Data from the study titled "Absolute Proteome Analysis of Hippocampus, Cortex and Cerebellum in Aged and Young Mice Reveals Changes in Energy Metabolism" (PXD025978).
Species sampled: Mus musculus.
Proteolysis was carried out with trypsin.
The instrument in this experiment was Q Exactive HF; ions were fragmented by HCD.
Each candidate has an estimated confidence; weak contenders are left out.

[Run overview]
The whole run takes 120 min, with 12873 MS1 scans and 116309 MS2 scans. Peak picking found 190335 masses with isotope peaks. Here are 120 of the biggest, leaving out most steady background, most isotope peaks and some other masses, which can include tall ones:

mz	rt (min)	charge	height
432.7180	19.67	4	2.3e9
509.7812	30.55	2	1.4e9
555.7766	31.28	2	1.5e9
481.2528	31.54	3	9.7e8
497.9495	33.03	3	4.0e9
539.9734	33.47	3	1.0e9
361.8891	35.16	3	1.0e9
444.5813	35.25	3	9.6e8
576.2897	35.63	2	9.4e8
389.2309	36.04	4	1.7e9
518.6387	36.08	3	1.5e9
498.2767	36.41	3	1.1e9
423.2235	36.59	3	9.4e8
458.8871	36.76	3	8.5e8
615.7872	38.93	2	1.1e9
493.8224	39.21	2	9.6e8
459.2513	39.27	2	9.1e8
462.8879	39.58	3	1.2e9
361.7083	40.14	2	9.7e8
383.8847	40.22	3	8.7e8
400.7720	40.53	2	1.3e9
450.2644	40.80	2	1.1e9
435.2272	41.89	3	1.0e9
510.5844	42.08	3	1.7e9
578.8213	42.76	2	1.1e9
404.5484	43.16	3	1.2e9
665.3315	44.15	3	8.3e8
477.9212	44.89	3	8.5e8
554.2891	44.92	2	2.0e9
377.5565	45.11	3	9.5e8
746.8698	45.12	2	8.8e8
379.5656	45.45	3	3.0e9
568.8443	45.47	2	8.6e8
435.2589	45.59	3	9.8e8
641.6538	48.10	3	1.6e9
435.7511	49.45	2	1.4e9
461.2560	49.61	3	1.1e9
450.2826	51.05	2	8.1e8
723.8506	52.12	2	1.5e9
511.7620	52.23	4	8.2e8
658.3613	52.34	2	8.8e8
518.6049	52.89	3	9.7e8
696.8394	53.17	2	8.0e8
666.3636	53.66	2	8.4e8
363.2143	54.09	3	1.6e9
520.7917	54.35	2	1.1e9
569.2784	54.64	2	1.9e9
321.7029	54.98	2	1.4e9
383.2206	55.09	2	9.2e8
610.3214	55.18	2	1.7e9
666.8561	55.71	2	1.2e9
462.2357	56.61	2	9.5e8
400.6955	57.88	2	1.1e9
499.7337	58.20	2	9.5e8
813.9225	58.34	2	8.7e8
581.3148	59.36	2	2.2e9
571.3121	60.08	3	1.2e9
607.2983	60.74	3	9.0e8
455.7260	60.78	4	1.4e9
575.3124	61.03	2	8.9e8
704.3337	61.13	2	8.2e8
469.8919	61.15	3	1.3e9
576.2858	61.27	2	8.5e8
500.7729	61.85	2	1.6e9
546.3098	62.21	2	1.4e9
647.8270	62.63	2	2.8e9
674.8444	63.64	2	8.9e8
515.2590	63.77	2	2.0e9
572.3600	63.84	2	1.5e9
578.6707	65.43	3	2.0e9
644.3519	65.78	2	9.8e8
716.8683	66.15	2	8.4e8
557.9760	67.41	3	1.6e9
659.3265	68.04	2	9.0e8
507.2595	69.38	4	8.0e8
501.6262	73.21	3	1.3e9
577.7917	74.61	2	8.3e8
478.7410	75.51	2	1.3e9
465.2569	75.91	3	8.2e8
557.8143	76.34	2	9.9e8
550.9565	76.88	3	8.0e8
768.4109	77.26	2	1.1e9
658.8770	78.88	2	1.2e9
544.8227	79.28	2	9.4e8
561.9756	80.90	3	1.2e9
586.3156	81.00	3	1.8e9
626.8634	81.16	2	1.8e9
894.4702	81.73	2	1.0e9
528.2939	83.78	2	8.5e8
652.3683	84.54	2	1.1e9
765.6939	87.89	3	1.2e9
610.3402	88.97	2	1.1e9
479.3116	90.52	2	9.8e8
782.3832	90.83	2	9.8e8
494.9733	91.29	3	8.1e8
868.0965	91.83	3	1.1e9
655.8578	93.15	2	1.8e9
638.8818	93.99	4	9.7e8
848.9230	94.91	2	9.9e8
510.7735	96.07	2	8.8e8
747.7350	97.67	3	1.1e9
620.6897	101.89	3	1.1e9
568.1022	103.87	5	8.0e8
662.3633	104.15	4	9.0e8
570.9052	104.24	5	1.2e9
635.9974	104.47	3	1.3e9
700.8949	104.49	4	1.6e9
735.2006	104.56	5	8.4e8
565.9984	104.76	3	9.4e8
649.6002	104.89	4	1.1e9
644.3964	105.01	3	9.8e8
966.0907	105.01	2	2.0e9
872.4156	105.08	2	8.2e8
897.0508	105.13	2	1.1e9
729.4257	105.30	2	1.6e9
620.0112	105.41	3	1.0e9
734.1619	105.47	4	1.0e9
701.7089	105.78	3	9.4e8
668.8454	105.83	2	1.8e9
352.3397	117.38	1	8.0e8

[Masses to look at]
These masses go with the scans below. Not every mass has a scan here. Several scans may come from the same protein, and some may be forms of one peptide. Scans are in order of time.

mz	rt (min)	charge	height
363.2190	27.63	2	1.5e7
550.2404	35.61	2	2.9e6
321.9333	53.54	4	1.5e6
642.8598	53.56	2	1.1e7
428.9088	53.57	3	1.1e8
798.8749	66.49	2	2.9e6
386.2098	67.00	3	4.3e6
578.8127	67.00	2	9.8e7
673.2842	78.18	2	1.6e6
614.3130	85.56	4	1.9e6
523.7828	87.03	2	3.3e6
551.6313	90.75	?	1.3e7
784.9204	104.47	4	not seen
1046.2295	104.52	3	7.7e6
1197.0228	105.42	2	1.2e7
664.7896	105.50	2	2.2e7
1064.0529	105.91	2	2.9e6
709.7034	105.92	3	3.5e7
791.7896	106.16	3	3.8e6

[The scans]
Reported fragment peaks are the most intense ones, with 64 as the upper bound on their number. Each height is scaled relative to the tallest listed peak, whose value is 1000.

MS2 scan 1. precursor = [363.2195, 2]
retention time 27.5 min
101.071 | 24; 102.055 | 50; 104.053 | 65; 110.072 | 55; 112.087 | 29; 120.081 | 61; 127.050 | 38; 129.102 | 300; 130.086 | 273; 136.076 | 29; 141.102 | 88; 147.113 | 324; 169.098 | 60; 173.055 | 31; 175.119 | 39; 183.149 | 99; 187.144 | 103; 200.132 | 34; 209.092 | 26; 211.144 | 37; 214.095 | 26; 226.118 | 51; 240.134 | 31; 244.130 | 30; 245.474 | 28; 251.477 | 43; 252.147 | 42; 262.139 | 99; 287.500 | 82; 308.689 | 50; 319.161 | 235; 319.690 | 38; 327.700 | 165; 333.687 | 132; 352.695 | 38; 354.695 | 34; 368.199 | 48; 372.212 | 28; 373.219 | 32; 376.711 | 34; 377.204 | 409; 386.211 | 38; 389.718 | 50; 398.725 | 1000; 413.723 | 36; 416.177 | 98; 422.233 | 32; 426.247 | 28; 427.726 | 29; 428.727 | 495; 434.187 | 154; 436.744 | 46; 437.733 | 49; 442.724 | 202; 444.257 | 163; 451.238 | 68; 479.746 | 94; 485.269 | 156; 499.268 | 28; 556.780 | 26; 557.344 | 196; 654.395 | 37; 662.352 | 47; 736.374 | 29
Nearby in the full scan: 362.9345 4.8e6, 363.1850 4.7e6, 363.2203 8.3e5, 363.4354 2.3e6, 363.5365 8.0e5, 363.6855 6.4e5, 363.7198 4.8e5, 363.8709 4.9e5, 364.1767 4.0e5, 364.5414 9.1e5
Fragment ions: 112.087 [immonium R-NH3], 141.102 [a2], 169.098 [b2], 175.119 [y1], 327.700 [y6++], 373.219 [y3], 426.247 [y4-H2O], 444.257 [y4], 557.344 [y5], 654.395 [y6]
Plausible peptides:
1. APLATPR (fairly high)
Protein: NAD-dependent protein deacetylase sirtuin-2 (Sirt2, Q8VDQ8)

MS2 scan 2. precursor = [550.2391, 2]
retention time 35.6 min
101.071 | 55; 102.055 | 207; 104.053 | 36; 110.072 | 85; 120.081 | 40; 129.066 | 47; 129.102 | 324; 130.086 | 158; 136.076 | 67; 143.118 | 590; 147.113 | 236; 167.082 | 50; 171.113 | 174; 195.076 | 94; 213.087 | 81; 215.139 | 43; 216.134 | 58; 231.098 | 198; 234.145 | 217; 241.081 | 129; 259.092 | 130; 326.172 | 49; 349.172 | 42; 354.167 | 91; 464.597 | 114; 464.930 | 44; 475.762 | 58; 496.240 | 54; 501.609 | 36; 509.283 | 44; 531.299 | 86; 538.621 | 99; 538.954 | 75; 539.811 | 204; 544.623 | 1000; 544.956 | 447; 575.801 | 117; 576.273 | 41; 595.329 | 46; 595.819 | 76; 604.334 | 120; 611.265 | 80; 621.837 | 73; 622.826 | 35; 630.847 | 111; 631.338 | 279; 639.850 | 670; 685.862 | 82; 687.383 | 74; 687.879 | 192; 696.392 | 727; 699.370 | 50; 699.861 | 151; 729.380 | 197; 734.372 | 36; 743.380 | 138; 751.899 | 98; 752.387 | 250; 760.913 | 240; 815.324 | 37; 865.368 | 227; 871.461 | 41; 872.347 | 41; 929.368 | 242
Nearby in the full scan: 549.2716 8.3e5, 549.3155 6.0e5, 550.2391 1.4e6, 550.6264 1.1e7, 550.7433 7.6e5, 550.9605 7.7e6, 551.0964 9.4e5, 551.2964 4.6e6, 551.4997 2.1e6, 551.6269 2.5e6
Fragment ions: 104.053 [immonium M], 120.081 [immonium F], 129.102 [y1-H2O], 130.086 [y1-NH3], 143.118 [a2], 147.113 [y1], 171.113 [b2], 216.134 [y2-H2O], 234.145 [y2], 349.172 [y3], 496.240 [y4], 611.265 [y5], 815.324 [y7], 865.368 [y9-CH4SO], 872.347 [y8], 929.368 [y9]
Plausible peptides:
1. GLGGGM[Oxidation]DFDSK (high)
Protein: NAD-dependent protein deacetylase sirtuin-2 (Sirt2, Q8VDQ8)

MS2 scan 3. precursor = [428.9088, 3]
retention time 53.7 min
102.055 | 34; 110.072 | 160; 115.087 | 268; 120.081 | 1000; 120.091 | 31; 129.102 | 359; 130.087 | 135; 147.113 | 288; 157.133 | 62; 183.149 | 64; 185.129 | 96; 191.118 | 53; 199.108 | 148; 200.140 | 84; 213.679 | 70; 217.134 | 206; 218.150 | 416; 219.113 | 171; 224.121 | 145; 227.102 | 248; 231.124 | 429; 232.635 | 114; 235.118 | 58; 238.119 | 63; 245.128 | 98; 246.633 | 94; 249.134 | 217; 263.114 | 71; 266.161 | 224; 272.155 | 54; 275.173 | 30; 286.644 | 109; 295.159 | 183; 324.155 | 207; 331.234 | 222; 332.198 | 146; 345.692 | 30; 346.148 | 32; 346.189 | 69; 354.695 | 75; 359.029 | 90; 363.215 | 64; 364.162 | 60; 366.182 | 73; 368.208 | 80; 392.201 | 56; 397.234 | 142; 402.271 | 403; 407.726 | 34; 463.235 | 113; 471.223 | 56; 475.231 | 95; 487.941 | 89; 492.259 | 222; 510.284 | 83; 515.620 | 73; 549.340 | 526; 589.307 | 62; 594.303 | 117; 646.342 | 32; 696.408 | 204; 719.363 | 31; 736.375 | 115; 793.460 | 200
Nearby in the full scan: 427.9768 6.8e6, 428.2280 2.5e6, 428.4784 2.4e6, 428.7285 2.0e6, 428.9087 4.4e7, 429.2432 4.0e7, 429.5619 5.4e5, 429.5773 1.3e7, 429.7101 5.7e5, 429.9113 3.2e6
Fragment ions: 102.055 [immonium E], 110.072 [immonium H], 120.081 [immonium F], 129.102 [y1-H2O], 130.087 [y1-NH3], 147.113 [y1], 157.133 [internal AL-CO], 185.129 [internal AL], 191.118 [internal FA-CO], 199.108 [internal PE-CO], 200.140 [y2-H2O], 217.134 [internal PF-CO], 218.150 [y2], 219.113 [internal FA], 227.102 [internal PE], 235.118 [internal HP], 238.119 [b4-NH3++], 245.128 [internal PF], 246.633 [b4++], 249.134 [b2-NH3], 266.161 [b2], 275.173 [y5++], 286.644 [b5-NH3++], 295.159 [b5++], 324.155 [internal PEP], 331.234 [y3], 332.198 [internal FAL], 346.148 [internal HPE-H2O], 346.189 [b3-NH3], 363.215 [b3], 364.162 [internal HPE], 366.182 [internal FFA], 397.234 [y7++], 402.271 [y4], 463.235 [internal PFFA], 471.223 [internal PEPF], 475.231 [b4-NH3], 492.259 [b4], 510.284 [y9++], 549.340 [y5], 589.307 [b5], 696.408 [y6], 736.375 [b6], 793.460 [y7]
Plausible peptides:
1. KHPEPFFALAK (high)
Protein: NAD-dependent protein deacetylase sirtuin-2 (Sirt2, Q8VDQ8)

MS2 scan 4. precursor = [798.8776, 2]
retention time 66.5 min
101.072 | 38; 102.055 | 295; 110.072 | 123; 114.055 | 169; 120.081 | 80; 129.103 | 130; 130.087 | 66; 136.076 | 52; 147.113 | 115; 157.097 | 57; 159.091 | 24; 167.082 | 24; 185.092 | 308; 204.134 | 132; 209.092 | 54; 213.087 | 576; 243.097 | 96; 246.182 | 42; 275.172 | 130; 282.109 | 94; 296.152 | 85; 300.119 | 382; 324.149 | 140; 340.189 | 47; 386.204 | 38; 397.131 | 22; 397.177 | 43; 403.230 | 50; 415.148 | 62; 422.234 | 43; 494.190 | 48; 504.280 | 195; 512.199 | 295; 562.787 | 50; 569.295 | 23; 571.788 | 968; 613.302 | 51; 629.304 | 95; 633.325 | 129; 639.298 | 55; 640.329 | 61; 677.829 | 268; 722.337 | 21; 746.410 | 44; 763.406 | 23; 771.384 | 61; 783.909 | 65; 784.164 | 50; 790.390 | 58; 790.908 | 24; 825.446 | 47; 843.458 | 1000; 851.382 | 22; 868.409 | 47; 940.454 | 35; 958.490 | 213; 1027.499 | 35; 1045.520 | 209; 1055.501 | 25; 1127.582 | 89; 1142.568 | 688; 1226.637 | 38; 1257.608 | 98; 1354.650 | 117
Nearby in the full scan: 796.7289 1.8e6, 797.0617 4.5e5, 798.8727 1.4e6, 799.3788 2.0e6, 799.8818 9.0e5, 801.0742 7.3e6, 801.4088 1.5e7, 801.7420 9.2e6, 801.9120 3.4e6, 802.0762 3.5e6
Fragment ions: 101.072 [immonium Q], 102.055 [immonium E], 114.055 [b1], 129.103 [y1-H2O], 130.087 [y1-NH3], 147.113 [y1], 157.097 [internal PS-CO], 167.082 [internal PS-H2O], 185.092 [internal PS], 204.134 [y2], 213.087 [internal PD], 243.097 [b2], 275.172 [y3], 282.109 [internal DPS-H2O], 300.119 [internal DPS], 340.189 [internal PLE], 386.204 [y4-NH3], 403.230 [y4], 415.148 [internal DPSD], 422.234 [y8++], 504.280 [y5], 512.199 [internal PDPSD], 562.787 [y11-H2O++], 569.295 [internal PLETQ], 571.788 [y11++], 629.304 [y12++], 633.325 [y6], 639.298 [internal PSDPLE], 640.329 [internal PLETQA], 677.829 [y13++], 746.410 [y7], 825.446 [y8-H2O], 843.458 [y8], 958.490 [y9], 1027.499 [y10-H2O], 1045.520 [y10], 1142.568 [y11], 1257.608 [y12], 1354.650 [y13]
Plausible peptides:
1. [Acetyl]-AEPDPSDPLETQAGK (high)
Protein: NAD-dependent protein deacetylase sirtuin-2 (Sirt2, Q8VDQ8)

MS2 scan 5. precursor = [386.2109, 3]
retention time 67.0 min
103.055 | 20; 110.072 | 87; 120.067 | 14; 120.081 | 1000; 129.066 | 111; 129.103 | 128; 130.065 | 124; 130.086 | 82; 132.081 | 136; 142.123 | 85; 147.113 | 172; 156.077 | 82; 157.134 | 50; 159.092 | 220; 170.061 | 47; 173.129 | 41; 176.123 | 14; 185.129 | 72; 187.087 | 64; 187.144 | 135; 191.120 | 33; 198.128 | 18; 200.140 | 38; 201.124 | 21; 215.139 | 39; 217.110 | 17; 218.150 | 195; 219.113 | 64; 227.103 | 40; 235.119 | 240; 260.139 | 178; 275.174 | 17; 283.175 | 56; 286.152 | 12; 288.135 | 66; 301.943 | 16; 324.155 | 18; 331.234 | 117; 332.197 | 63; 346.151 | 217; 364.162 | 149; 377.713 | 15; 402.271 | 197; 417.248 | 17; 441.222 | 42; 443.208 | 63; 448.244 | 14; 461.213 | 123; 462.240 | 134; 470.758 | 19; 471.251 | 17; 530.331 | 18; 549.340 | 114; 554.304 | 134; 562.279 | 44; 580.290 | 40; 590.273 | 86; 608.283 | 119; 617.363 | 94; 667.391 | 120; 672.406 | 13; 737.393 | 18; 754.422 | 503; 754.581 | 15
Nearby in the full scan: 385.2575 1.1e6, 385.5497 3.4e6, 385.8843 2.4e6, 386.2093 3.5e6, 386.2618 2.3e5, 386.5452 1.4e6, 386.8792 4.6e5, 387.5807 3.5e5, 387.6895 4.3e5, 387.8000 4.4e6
Against scan 3, this peptide measures about 128.09 Da lighter. The peaks in common include scan 3's y1, y2, y3, y4, y5 and y5++. Moved by the same mass: that scan's b3 to 235.119 (b2 here), b4 to 364.162 (b3 here), b5 to 461.213 (b4 here), b6 to 608.283 (b5 here).
Fragment ions: 110.072 [immonium H], 120.081 [immonium F], 129.103 [y1-H2O], 130.086 [y1-NH3], 147.113 [y1], 157.134 [internal AL-CO], 185.129 [internal AL], 191.120 [internal FA-CO], 200.140 [y2-H2O], 201.124 [y2-NH3], 217.110 [b2-H2O], 218.150 [y2], 219.113 [internal FA], 227.103 [internal PE], 235.119 [b2], 275.174 [y5++], 324.155 [internal PEP], 331.234 [y3], 332.197 [internal FAL], 346.151 [b3-H2O], 364.162 [b3], 402.271 [y4], 443.208 [b4-H2O], 461.213 [b4], 549.340 [y5], 580.290 [a5], 590.273 [b5-H2O], 608.283 [b5]
Plausible peptides:
1. HPEPFFALAK (high)
Protein: NAD-dependent protein deacetylase sirtuin-2 (Sirt2, Q8VDQ8)

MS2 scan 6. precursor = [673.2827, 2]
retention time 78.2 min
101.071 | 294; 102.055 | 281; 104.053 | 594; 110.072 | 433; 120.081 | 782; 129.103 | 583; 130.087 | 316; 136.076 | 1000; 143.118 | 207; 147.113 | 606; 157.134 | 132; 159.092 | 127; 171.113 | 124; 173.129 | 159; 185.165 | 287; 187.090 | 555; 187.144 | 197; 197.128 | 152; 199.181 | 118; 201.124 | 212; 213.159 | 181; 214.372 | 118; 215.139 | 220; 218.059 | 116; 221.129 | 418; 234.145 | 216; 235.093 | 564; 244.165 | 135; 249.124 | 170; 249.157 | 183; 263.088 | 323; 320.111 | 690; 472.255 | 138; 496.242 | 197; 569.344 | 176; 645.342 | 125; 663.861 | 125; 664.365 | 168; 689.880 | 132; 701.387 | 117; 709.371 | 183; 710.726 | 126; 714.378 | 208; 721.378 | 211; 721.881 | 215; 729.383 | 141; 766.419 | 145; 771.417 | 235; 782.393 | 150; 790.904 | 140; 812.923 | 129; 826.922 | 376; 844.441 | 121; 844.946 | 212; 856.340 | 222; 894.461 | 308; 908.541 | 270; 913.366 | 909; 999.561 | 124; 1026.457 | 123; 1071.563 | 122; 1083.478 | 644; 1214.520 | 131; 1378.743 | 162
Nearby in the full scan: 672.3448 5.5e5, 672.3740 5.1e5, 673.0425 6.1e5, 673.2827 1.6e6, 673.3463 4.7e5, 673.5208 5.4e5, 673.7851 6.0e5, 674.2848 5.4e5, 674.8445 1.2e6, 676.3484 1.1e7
Relative to scan 2, this peptide measures about 246.09 Da heavier. Shared peaks include scan 2's y1, y2 and y4.
Fragment ions: 104.053 [immonium M], 120.081 [immonium F], 129.103 [y1-H2O], 130.087 [y1-NH3], 147.113 [y1], 234.145 [y2], 235.093 [a2], 263.088 [b2], 320.111 [b3], 496.242 [y4], 913.366 [y9], 1026.457 [y10], 1083.478 [y11], 1214.520 [y12]
Plausible peptides:
1. MMGLGGGMDFDSK (high)
Protein: NAD-dependent protein deacetylase sirtuin-2 (Sirt2, Q8VDQ8)

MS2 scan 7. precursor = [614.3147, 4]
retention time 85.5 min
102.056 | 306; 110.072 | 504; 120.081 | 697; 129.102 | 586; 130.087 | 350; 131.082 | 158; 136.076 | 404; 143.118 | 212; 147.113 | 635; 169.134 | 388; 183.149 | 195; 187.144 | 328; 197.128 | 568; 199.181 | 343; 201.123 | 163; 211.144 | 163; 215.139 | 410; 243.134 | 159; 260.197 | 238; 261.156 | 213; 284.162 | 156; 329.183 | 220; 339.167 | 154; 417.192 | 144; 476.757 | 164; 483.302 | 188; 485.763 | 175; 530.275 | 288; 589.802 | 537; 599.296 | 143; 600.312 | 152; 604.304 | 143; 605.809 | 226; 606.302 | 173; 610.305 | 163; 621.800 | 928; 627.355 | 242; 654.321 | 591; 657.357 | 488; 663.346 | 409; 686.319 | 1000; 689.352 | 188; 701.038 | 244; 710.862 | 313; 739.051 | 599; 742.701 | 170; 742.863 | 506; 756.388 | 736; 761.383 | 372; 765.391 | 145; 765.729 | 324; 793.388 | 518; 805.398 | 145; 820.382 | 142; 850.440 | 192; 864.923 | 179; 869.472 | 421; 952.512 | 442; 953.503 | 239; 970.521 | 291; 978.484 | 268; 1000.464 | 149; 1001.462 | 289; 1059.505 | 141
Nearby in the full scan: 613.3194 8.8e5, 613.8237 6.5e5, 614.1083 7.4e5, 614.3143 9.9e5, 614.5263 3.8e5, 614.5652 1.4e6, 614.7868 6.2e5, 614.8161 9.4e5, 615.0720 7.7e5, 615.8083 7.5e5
Fragment ions: 102.056 [a1], 136.076 [immonium Y], 476.757 [b8-H2O++], 485.763 [b8++], 589.802 [y10-CH4SO++], 621.800 [y10++], 654.321 [y11-CH4SO++], 686.319 [y11++], 710.862 [y12-CH4SO++], 742.863 [y12++], 756.388 [b6], 761.383 [y13-CH4SO++], 793.388 [y13++], 869.472 [b7], 952.512 [b8-H2O], 953.503 [b8-NH3], 970.521 [b8]
Plausible peptides:
1. ERLLDELTLEGVTRYM[Oxidation]QSER (fairly high)
Protein: NAD-dependent protein deacetylase sirtuin-2 (Sirt2, Q8VDQ8)

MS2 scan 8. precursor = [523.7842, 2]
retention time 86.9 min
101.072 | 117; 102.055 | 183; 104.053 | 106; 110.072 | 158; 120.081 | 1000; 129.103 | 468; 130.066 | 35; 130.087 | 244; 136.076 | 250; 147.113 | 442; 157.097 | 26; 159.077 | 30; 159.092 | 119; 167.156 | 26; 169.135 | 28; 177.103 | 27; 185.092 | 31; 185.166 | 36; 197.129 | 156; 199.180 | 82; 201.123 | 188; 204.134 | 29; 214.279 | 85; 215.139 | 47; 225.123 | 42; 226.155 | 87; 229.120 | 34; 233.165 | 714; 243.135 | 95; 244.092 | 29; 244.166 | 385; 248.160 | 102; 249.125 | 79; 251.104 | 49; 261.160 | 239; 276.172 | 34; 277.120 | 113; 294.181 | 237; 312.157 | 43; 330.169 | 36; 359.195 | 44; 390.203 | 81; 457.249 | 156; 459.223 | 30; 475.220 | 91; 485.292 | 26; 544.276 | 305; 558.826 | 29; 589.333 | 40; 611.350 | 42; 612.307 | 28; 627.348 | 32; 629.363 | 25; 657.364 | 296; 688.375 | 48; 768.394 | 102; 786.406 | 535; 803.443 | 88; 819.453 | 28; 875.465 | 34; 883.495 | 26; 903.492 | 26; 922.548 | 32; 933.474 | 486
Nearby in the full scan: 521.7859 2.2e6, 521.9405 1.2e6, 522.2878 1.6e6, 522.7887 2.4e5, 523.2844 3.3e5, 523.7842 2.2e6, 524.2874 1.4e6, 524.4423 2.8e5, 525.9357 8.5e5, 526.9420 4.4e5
Fragment ions: 102.055 [immonium E], 120.081 [immonium F], 129.103 [y1-H2O], 130.087 [y1-NH3], 136.076 [immonium Y], 147.113 [y1], 201.123 [internal IS], 215.139 [internal EI-CO], 225.123 [internal EI-H2O], 233.165 [a2], 243.135 [internal EI], 249.125 [internal FE-CO], 251.104 [internal SY], 261.160 [b2], 276.172 [y2-H2O], 277.120 [internal FE], 294.181 [y2], 312.157 [internal EIS-H2O], 330.169 [internal EIS], 390.203 [b3], 457.249 [y3], 544.276 [y4], 657.364 [y5], 768.394 [y6-H2O], 786.406 [y6], 933.474 [y7]
Plausible peptides:
1. IFEISYFK (high)
Protein: NAD-dependent protein deacetylase sirtuin-2 (Sirt2, Q8VDQ8)

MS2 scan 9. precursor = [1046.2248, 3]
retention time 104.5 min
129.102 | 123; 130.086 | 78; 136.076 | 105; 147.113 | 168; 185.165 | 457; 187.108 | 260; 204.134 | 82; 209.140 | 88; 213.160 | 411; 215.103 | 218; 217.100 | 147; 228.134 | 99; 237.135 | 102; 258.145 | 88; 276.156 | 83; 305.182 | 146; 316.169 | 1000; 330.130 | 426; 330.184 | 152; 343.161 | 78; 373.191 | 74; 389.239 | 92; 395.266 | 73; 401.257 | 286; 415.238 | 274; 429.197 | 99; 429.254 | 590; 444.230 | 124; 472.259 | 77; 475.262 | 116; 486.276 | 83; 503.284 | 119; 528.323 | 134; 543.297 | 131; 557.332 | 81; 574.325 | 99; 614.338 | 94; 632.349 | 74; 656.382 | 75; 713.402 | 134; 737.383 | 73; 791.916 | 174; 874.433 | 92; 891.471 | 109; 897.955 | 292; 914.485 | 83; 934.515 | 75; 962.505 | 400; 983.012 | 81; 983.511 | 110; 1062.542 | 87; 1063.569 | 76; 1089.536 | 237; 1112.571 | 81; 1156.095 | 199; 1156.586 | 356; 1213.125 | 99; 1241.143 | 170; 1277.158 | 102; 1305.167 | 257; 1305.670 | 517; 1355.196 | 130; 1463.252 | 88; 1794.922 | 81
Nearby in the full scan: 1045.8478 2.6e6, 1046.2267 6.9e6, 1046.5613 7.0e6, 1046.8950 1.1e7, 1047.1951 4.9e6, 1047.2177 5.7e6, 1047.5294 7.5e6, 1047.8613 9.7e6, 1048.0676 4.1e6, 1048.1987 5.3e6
Fragment ions: 129.102 [y1-H2O], 130.086 [y1-NH3], 136.076 [immonium Y], 147.113 [y1], 185.165 [a2], 213.160 [b2], 217.100 [internal IC], 228.134 [internal NL], 258.145 [y2-H2O], 276.156 [y2], 316.169 [b3], 330.184 [internal ICL], 343.161 [internal PSTG], 373.191 [internal CLVG], 389.239 [y3], 401.257 [a4], 429.254 [b4], 503.284 [y4], 528.323 [b5], 574.325 [y5], 656.382 [b7], 713.402 [b8], 737.383 [y6], 791.916 [y14++], 897.955 [y16++], 983.012 [y18++], 983.511 [y18++ 13C], 1112.571 [y21++], 1156.095 [y22++], 1241.143 [y24++], 1305.167 [y26++], 1305.670 [y26++ 13C], 1794.922 [y16]
Plausible peptides:
1. VICLVGAGISTSAGIPDFRSPSTGLYANLEK (fairly high)
Protein: NAD-dependent protein deacetylase sirtuin-2 (Sirt2, Q8VDQ8)

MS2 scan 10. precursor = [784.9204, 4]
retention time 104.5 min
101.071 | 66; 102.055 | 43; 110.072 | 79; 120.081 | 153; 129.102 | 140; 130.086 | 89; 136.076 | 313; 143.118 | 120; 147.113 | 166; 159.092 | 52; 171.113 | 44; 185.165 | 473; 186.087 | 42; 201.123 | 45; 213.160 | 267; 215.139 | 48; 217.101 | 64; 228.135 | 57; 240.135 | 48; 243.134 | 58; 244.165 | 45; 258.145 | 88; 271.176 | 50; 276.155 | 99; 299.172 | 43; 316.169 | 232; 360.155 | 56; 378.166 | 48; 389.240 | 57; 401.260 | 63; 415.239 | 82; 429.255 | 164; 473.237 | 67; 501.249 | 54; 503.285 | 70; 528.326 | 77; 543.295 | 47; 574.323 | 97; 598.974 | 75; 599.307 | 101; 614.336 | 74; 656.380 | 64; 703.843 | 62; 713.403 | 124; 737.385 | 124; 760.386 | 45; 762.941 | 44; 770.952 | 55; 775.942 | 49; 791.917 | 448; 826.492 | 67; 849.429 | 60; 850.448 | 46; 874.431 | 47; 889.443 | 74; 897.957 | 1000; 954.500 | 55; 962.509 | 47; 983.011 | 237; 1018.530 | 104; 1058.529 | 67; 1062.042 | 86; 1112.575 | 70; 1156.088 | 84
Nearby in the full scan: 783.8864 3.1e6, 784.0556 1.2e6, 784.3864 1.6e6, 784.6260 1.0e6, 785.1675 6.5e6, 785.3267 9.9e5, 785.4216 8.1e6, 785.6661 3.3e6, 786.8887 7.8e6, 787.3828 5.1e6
The same neutral mass as scan 9, in a different charge state and at about the same time. The peaks in common include that scan's y4, y5, y6, y14++, y16++, y18++, y21++ and y22++.
Fragment ions: 102.055 [immonium E], 120.081 [immonium F], 129.102 [y1-H2O], 130.086 [y1-NH3], 136.076 [immonium Y], 143.118 [internal GI-CO], 147.113 [y1], 171.113 [internal GI], 185.165 [a2], 186.087 [internal AN], 201.123 [internal IS], 213.160 [b2], 215.139 [internal LE-CO], 217.101 [internal IC], 228.135 [internal NL], 243.134 [internal LE], 258.145 [y2-H2O], 276.155 [y2], 299.172 [internal ANL], 316.169 [b3], 360.155 [internal PDF], 389.240 [y3], 401.260 [a4], 429.255 [b4], 503.285 [y4], 528.326 [b5], 574.323 [y5], 598.974 [y16+++], 599.307 [y16+++ 13C], 656.380 [b7], 713.403 [b8], 737.385 [y6], 791.917 [y14++], 826.492 [b9], 849.429 [y15++], 889.443 [y16-NH3++], 897.957 [y16++], 954.500 [y17++], 983.011 [y18++], 1018.530 [y19++], 1062.042 [y20++], 1112.575 [y21++], 1156.088 [y22++]
Plausible peptides:
1. VICLVGAGISTSAGIPDFRSPSTGLYANLEK (fairly high)
Protein: NAD-dependent protein deacetylase sirtuin-2 (Sirt2, Q8VDQ8)

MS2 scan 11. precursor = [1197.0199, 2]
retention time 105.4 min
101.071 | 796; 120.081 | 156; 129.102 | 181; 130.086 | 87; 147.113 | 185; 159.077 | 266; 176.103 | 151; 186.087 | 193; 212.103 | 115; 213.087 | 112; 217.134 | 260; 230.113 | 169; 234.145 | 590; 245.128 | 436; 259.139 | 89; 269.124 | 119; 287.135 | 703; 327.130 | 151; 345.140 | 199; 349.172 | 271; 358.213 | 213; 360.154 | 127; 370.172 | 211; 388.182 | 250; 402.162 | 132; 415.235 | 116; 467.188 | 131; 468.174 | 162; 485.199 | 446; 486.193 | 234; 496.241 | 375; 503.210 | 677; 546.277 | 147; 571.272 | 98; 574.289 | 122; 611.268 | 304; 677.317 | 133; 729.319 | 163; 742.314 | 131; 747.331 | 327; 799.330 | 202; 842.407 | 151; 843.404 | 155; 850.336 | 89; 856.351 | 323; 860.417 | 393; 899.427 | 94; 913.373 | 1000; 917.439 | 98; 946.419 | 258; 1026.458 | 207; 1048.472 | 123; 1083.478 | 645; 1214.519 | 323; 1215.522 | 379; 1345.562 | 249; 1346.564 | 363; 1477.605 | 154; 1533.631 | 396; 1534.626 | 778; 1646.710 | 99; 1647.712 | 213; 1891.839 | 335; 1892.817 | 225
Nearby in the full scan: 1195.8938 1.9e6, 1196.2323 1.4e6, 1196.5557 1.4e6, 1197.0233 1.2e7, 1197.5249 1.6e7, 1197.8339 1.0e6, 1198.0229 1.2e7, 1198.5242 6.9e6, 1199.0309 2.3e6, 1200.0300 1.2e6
Relative to scan 6, this peptide measures about 1047.47 Da heavier. Shared peaks include scan 6's y1, y2, y4, y9, y10, y11 and y12.
Fragment ions: 101.071 [immonium Q], 120.081 [immonium F], 129.102 [y1-H2O], 130.086 [y1-NH3], 147.113 [y1], 159.077 [b2], 186.087 [internal GQ], 212.103 [internal QT-H2O], 213.087 [internal DP], 217.134 [internal PF-CO], 230.113 [internal QT], 234.145 [y2], 245.128 [internal PF], 259.139 [a3], 269.124 [b3-H2O], 287.135 [b3], 327.130 [internal QTD-H2O], 345.140 [internal QTD], 349.172 [y3], 358.213 [internal PFL], 360.154 [internal DPF], 370.172 [b4-H2O], 388.182 [b4], 402.162 [internal GQTD], 415.235 [internal PFLG], 485.199 [b5-H2O], 496.241 [y4], 503.210 [b5], 546.277 [internal PFLGM], 611.268 [y5], 677.317 [internal PFLGMM], 729.319 [b7-H2O], 742.314 [y6], 747.331 [b7], 799.330 [y7], 842.407 [b8-H2O], 843.404 [b8-H2O 13C], 856.351 [y8], 860.417 [b8], 899.427 [b9-H2O], 913.373 [y9], 917.439 [b9], 1026.458 [y10], 1048.472 [b10], 1083.478 [y11], 1214.519 [y12], 1215.522 [y12 13C], 1345.562 [y13], 1346.564 [y13 13C], 1533.631 [y15], 1646.710 [y16]
Plausible peptides:
1. TGQTDPFLGMMMGLGGGMDFDSK (high)
Protein: NAD-dependent protein deacetylase sirtuin-2 (Sirt2, Q8VDQ8)

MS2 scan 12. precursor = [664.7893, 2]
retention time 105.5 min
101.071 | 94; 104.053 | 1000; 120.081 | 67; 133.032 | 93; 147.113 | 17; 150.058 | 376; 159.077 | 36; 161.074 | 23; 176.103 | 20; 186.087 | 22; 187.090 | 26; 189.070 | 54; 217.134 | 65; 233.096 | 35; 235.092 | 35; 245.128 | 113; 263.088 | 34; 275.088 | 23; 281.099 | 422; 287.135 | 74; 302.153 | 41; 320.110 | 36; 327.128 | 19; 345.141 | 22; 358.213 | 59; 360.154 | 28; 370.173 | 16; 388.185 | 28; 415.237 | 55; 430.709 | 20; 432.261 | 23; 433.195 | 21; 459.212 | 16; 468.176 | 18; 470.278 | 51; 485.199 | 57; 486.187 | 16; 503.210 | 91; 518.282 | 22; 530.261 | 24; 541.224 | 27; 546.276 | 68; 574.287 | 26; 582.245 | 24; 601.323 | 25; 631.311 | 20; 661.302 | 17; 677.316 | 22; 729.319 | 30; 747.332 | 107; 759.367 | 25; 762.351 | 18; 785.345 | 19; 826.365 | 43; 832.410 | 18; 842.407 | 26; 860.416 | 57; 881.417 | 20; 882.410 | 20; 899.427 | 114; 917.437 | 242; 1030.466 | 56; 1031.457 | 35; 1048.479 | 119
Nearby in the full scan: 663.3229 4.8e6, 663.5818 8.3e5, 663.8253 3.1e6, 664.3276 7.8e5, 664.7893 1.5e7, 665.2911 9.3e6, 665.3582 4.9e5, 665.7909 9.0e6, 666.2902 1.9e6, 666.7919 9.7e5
Compared with scan 11, this peptide measures about 1064.46 Da lighter. Recurring here: scan 11's b2, b3, b4, b5, b7, b8, b9 and b10. Moved by the same mass: that scan's y12 to 150.058 (y1 here), y13 to 281.099 (y2 here), y16 to 582.245 (y5 here).
Fragment ions: 101.071 [immonium Q], 104.053 [immonium M], 120.081 [immonium F], 150.058 [y1], 159.077 [b2], 161.074 [internal GM-CO], 186.087 [internal GQ], 189.070 [internal GM], 217.134 [internal PF-CO], 245.128 [internal PF], 263.088 [y2-H2O], 281.099 [y2], 287.135 [b3], 302.153 [internal LGM], 320.110 [internal GMM], 327.128 [internal QTD-H2O], 345.141 [internal QTD], 358.213 [internal PFL], 360.154 [internal DPF], 370.173 [b4-H2O], 388.185 [b4], 415.237 [internal PFLG], 433.195 [internal LGMM], 485.199 [b5-H2O], 486.187 [b5-NH3], 503.210 [b5], 546.276 [internal PFLGM], 582.245 [y5], 677.316 [internal PFLGMM], 729.319 [y6], 747.332 [b7], 826.365 [y7], 842.407 [b8-H2O], 860.416 [b8], 899.427 [b9-H2O], 917.437 [b9], 1030.466 [b10-H2O], 1031.457 [b10-NH3], 1048.479 [b10]
Plausible peptides:
1. TGQTDPFLGMMM (high)
Protein: NAD-dependent protein deacetylase sirtuin-2 (Sirt2, Q8VDQ8)

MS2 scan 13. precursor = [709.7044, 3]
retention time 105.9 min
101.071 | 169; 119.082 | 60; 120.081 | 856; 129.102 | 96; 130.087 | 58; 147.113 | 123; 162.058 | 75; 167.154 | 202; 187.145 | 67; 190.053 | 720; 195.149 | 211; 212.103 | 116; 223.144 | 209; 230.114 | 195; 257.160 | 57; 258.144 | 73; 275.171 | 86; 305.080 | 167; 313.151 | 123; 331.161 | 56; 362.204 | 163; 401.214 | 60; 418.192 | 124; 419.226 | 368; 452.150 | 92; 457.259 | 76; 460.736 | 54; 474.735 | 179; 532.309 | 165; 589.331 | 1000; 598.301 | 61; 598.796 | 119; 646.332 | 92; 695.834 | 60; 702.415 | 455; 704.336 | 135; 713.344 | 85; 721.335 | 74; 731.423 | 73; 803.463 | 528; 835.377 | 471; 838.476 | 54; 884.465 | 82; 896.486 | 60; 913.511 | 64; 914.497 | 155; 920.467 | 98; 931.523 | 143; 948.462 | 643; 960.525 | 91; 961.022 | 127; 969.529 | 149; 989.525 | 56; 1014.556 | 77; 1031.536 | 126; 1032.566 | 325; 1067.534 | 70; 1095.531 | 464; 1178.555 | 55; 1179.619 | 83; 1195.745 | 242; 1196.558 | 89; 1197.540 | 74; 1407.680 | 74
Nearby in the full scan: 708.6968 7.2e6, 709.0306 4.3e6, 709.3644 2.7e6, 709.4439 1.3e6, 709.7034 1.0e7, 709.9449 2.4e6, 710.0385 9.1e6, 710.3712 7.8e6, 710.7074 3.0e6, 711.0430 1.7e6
Fragment ions: 101.071 [immonium Q], 120.081 [immonium F], 129.102 [y1-H2O], 130.087 [y1-NH3], 147.113 [y1], 162.058 [a1], 190.053 [b1], 212.103 [internal TQ-H2O], 230.114 [internal TQ], 257.160 [y2-H2O], 258.144 [y2-NH3], 275.171 [y2], 305.080 [b2], 313.151 [internal TQT-H2O], 331.161 [internal TQT], 362.204 [y3], 401.214 [y4-H2O], 418.192 [b6++], 419.226 [y4], 452.150 [b3], 457.259 [y9-H2O++], 474.735 [b7++], 532.309 [y5], 589.331 [y6], 598.796 [b9++], 702.415 [y7], 704.336 [b11-H2O++], 713.344 [b11++], 721.335 [b5], 803.463 [y8], 835.377 [b6], 838.476 [y15++], 884.465 [b7-CH4SO], 913.511 [y9-H2O], 914.497 [y9-NH3], 920.467 [a7], 931.523 [y9], 948.462 [b7], 960.525 [y17-H2O++], 961.022 [y17-NH3++], 969.529 [y17++], 1014.556 [y10-H2O], 1031.536 [b8-CH4SO], 1032.566 [y10], 1067.534 [a8], 1095.531 [b8], 1407.680 [b11-H2O]
Plausible peptides:
1. [Acetyl]-M[Oxidation]DFLRNLFTQTLGLGSQK (high)
Protein: NAD-dependent protein deacetylase sirtuin-2 (Sirt2, Q8VDQ8)

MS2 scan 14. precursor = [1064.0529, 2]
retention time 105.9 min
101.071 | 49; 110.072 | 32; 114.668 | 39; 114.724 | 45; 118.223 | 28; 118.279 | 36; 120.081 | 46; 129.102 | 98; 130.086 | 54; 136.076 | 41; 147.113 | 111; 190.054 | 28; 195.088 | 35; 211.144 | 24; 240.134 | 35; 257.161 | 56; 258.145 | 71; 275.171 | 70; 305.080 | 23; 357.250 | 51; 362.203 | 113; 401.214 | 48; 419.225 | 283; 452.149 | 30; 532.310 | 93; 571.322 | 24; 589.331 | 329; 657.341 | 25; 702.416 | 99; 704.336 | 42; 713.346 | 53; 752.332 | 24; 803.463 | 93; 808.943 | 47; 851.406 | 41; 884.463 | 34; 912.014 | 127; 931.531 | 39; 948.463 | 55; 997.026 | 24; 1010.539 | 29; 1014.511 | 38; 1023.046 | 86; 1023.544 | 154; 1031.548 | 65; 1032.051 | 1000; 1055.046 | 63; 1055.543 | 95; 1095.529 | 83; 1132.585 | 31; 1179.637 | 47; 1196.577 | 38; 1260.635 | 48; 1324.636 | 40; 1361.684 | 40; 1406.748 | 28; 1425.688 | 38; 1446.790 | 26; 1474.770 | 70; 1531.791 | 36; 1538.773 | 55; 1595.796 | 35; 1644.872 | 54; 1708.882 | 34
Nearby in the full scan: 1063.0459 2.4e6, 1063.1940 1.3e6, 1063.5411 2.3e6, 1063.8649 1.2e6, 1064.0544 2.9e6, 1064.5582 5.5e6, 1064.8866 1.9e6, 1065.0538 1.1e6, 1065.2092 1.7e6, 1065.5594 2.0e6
The same neutral mass as scan 13, in a different charge state and at about the same time. Shared peaks include that scan's y1, y2, y3, y4, y5, y6, y7 and y8.
Fragment ions: 101.071 [immonium Q], 120.081 [immonium F], 129.102 [y1-H2O], 130.086 [y1-NH3], 147.113 [y1], 190.054 [b1], 257.161 [y2-H2O], 258.145 [y2-NH3], 275.171 [y2], 305.080 [b2], 362.203 [y3], 401.214 [y4-H2O], 419.225 [y4], 452.149 [b3], 532.310 [y5], 571.322 [y6-H2O], 589.331 [y6], 657.341 [b5-CH4SO], 702.416 [y7], 704.336 [b11-H2O++], 713.346 [b11++], 803.463 [y8], 884.463 [b7-CH4SO], 912.014 [y16++], 948.463 [b7], 1032.051 [parent-CH4SO++], 1055.046 [parent-H2O++], 1055.543 [parent-NH3++], 1095.529 [b8], 1132.585 [b9-CH4SO], 1179.637 [y11], 1196.577 [b9], 1260.635 [b10-CH4SO], 1324.636 [b10], 1361.684 [b11-CH4SO], 1425.688 [b11], 1474.770 [b12-CH4SO], 1531.791 [b13-CH4SO], 1538.773 [b12], 1595.796 [b13], 1644.872 [b14-CH4SO], 1708.882 [b14]
Plausible peptides:
1. [Acetyl]-M[Oxidation]DFLRNLFTQTLGLGSQK (high)
Protein: NAD-dependent protein deacetylase sirtuin-2 (Sirt2, Q8VDQ8)

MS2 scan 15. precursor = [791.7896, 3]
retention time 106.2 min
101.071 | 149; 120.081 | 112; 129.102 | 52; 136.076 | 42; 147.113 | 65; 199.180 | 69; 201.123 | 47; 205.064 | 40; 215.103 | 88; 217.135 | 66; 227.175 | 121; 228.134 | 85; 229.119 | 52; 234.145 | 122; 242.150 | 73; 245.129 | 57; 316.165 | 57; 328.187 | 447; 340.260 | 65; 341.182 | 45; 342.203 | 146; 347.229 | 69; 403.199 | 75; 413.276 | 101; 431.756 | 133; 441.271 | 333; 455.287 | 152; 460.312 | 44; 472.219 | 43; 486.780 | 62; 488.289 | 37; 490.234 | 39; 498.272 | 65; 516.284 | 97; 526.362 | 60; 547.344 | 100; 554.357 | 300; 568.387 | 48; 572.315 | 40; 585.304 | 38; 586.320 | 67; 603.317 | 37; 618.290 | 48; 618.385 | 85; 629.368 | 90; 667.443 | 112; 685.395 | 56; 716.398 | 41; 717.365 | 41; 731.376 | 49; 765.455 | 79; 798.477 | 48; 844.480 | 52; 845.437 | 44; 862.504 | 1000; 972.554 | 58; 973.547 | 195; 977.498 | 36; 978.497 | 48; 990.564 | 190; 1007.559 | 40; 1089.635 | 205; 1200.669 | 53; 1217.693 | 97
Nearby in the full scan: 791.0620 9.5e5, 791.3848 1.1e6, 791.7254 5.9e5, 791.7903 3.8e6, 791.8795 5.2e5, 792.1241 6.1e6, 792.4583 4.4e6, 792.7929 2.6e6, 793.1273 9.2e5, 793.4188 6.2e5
Fragment ions: 101.071 [immonium Q], 120.081 [immonium F], 129.102 [y1-H2O], 147.113 [y1], 199.180 [internal LL-CO], 201.123 [internal SL], 215.103 [b2], 217.135 [internal PF-CO], 227.175 [internal LL], 228.134 [internal QV], 229.119 [internal DL], 234.145 [y2], 242.150 [internal LQ], 245.129 [internal PF], 316.165 [internal PFA], 328.187 [b3], 340.260 [internal LLI], 342.203 [internal DLL], 347.229 [y3], 403.199 [internal IMGT], 413.276 [a4], 431.756 [y8++], 441.271 [b4], 455.287 [internal DLLI], 460.312 [y4], 486.780 [y9-H2O++], 516.284 [internal PFASL], 526.362 [a5], 547.344 [y5], 554.357 [b5], 618.385 [y6], 629.368 [internal PFASLI], 667.443 [b6], 765.455 [y7], 798.477 [b7], 862.504 [y8], 972.554 [y9-H2O], 973.547 [y9-NH3], 990.564 [y9], 1089.635 [y10], 1200.669 [y11-NH3], 1217.693 [y11]
Plausible peptides:
1. VDLLIIMGTSLQVQPFASLISK (high)
Protein: NAD-dependent protein deacetylase sirtuin-2 (Sirt2, Q8VDQ8)

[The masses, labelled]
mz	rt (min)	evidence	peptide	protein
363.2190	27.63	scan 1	APLATPR	Sirt2
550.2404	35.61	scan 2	GLGGGM[Oxidation]DFDSK	Sirt2
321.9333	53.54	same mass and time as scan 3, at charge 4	KHPEPFFALAK	Sirt2
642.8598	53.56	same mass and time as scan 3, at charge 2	KHPEPFFALAK	Sirt2
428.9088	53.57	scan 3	KHPEPFFALAK	Sirt2
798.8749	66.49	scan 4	[Acetyl]-AEPDPSDPLETQAGK	Sirt2
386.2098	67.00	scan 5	HPEPFFALAK	Sirt2
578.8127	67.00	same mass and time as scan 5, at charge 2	HPEPFFALAK	Sirt2
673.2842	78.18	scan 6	MMGLGGGMDFDSK	Sirt2
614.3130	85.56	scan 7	ERLLDELTLEGVTRYM[Oxidation]QSER	Sirt2
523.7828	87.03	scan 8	IFEISYFK	Sirt2
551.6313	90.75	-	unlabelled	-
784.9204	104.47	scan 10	VICLVGAGISTSAGIPDFRSPSTGLYANLEK	Sirt2
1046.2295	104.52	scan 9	VICLVGAGISTSAGIPDFRSPSTGLYANLEK	Sirt2
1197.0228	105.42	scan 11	TGQTDPFLGMMMGLGGGMDFDSK	Sirt2
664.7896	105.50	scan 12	TGQTDPFLGMMM	Sirt2
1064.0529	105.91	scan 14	[Acetyl]-M[Oxidation]DFLRNLFTQTLGLGSQK	Sirt2
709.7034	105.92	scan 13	[Acetyl]-M[Oxidation]DFLRNLFTQTLGLGSQK	Sirt2
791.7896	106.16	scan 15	VDLLIIMGTSLQVQPFASLISK	Sirt2

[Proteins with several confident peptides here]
- Scans 1, 2, 3, 4, 5, 6, 7, 8, 9, 10, 11, 12, 13, 14 and 15: 13 peptides of NAD-dependent protein deacetylase sirtuin-2 (Sirt2, Q8VDQ8). These scans cover residues 2-16, 38-75, 79-109, 118-136, 254-282 and 290-312 of its 389 residues.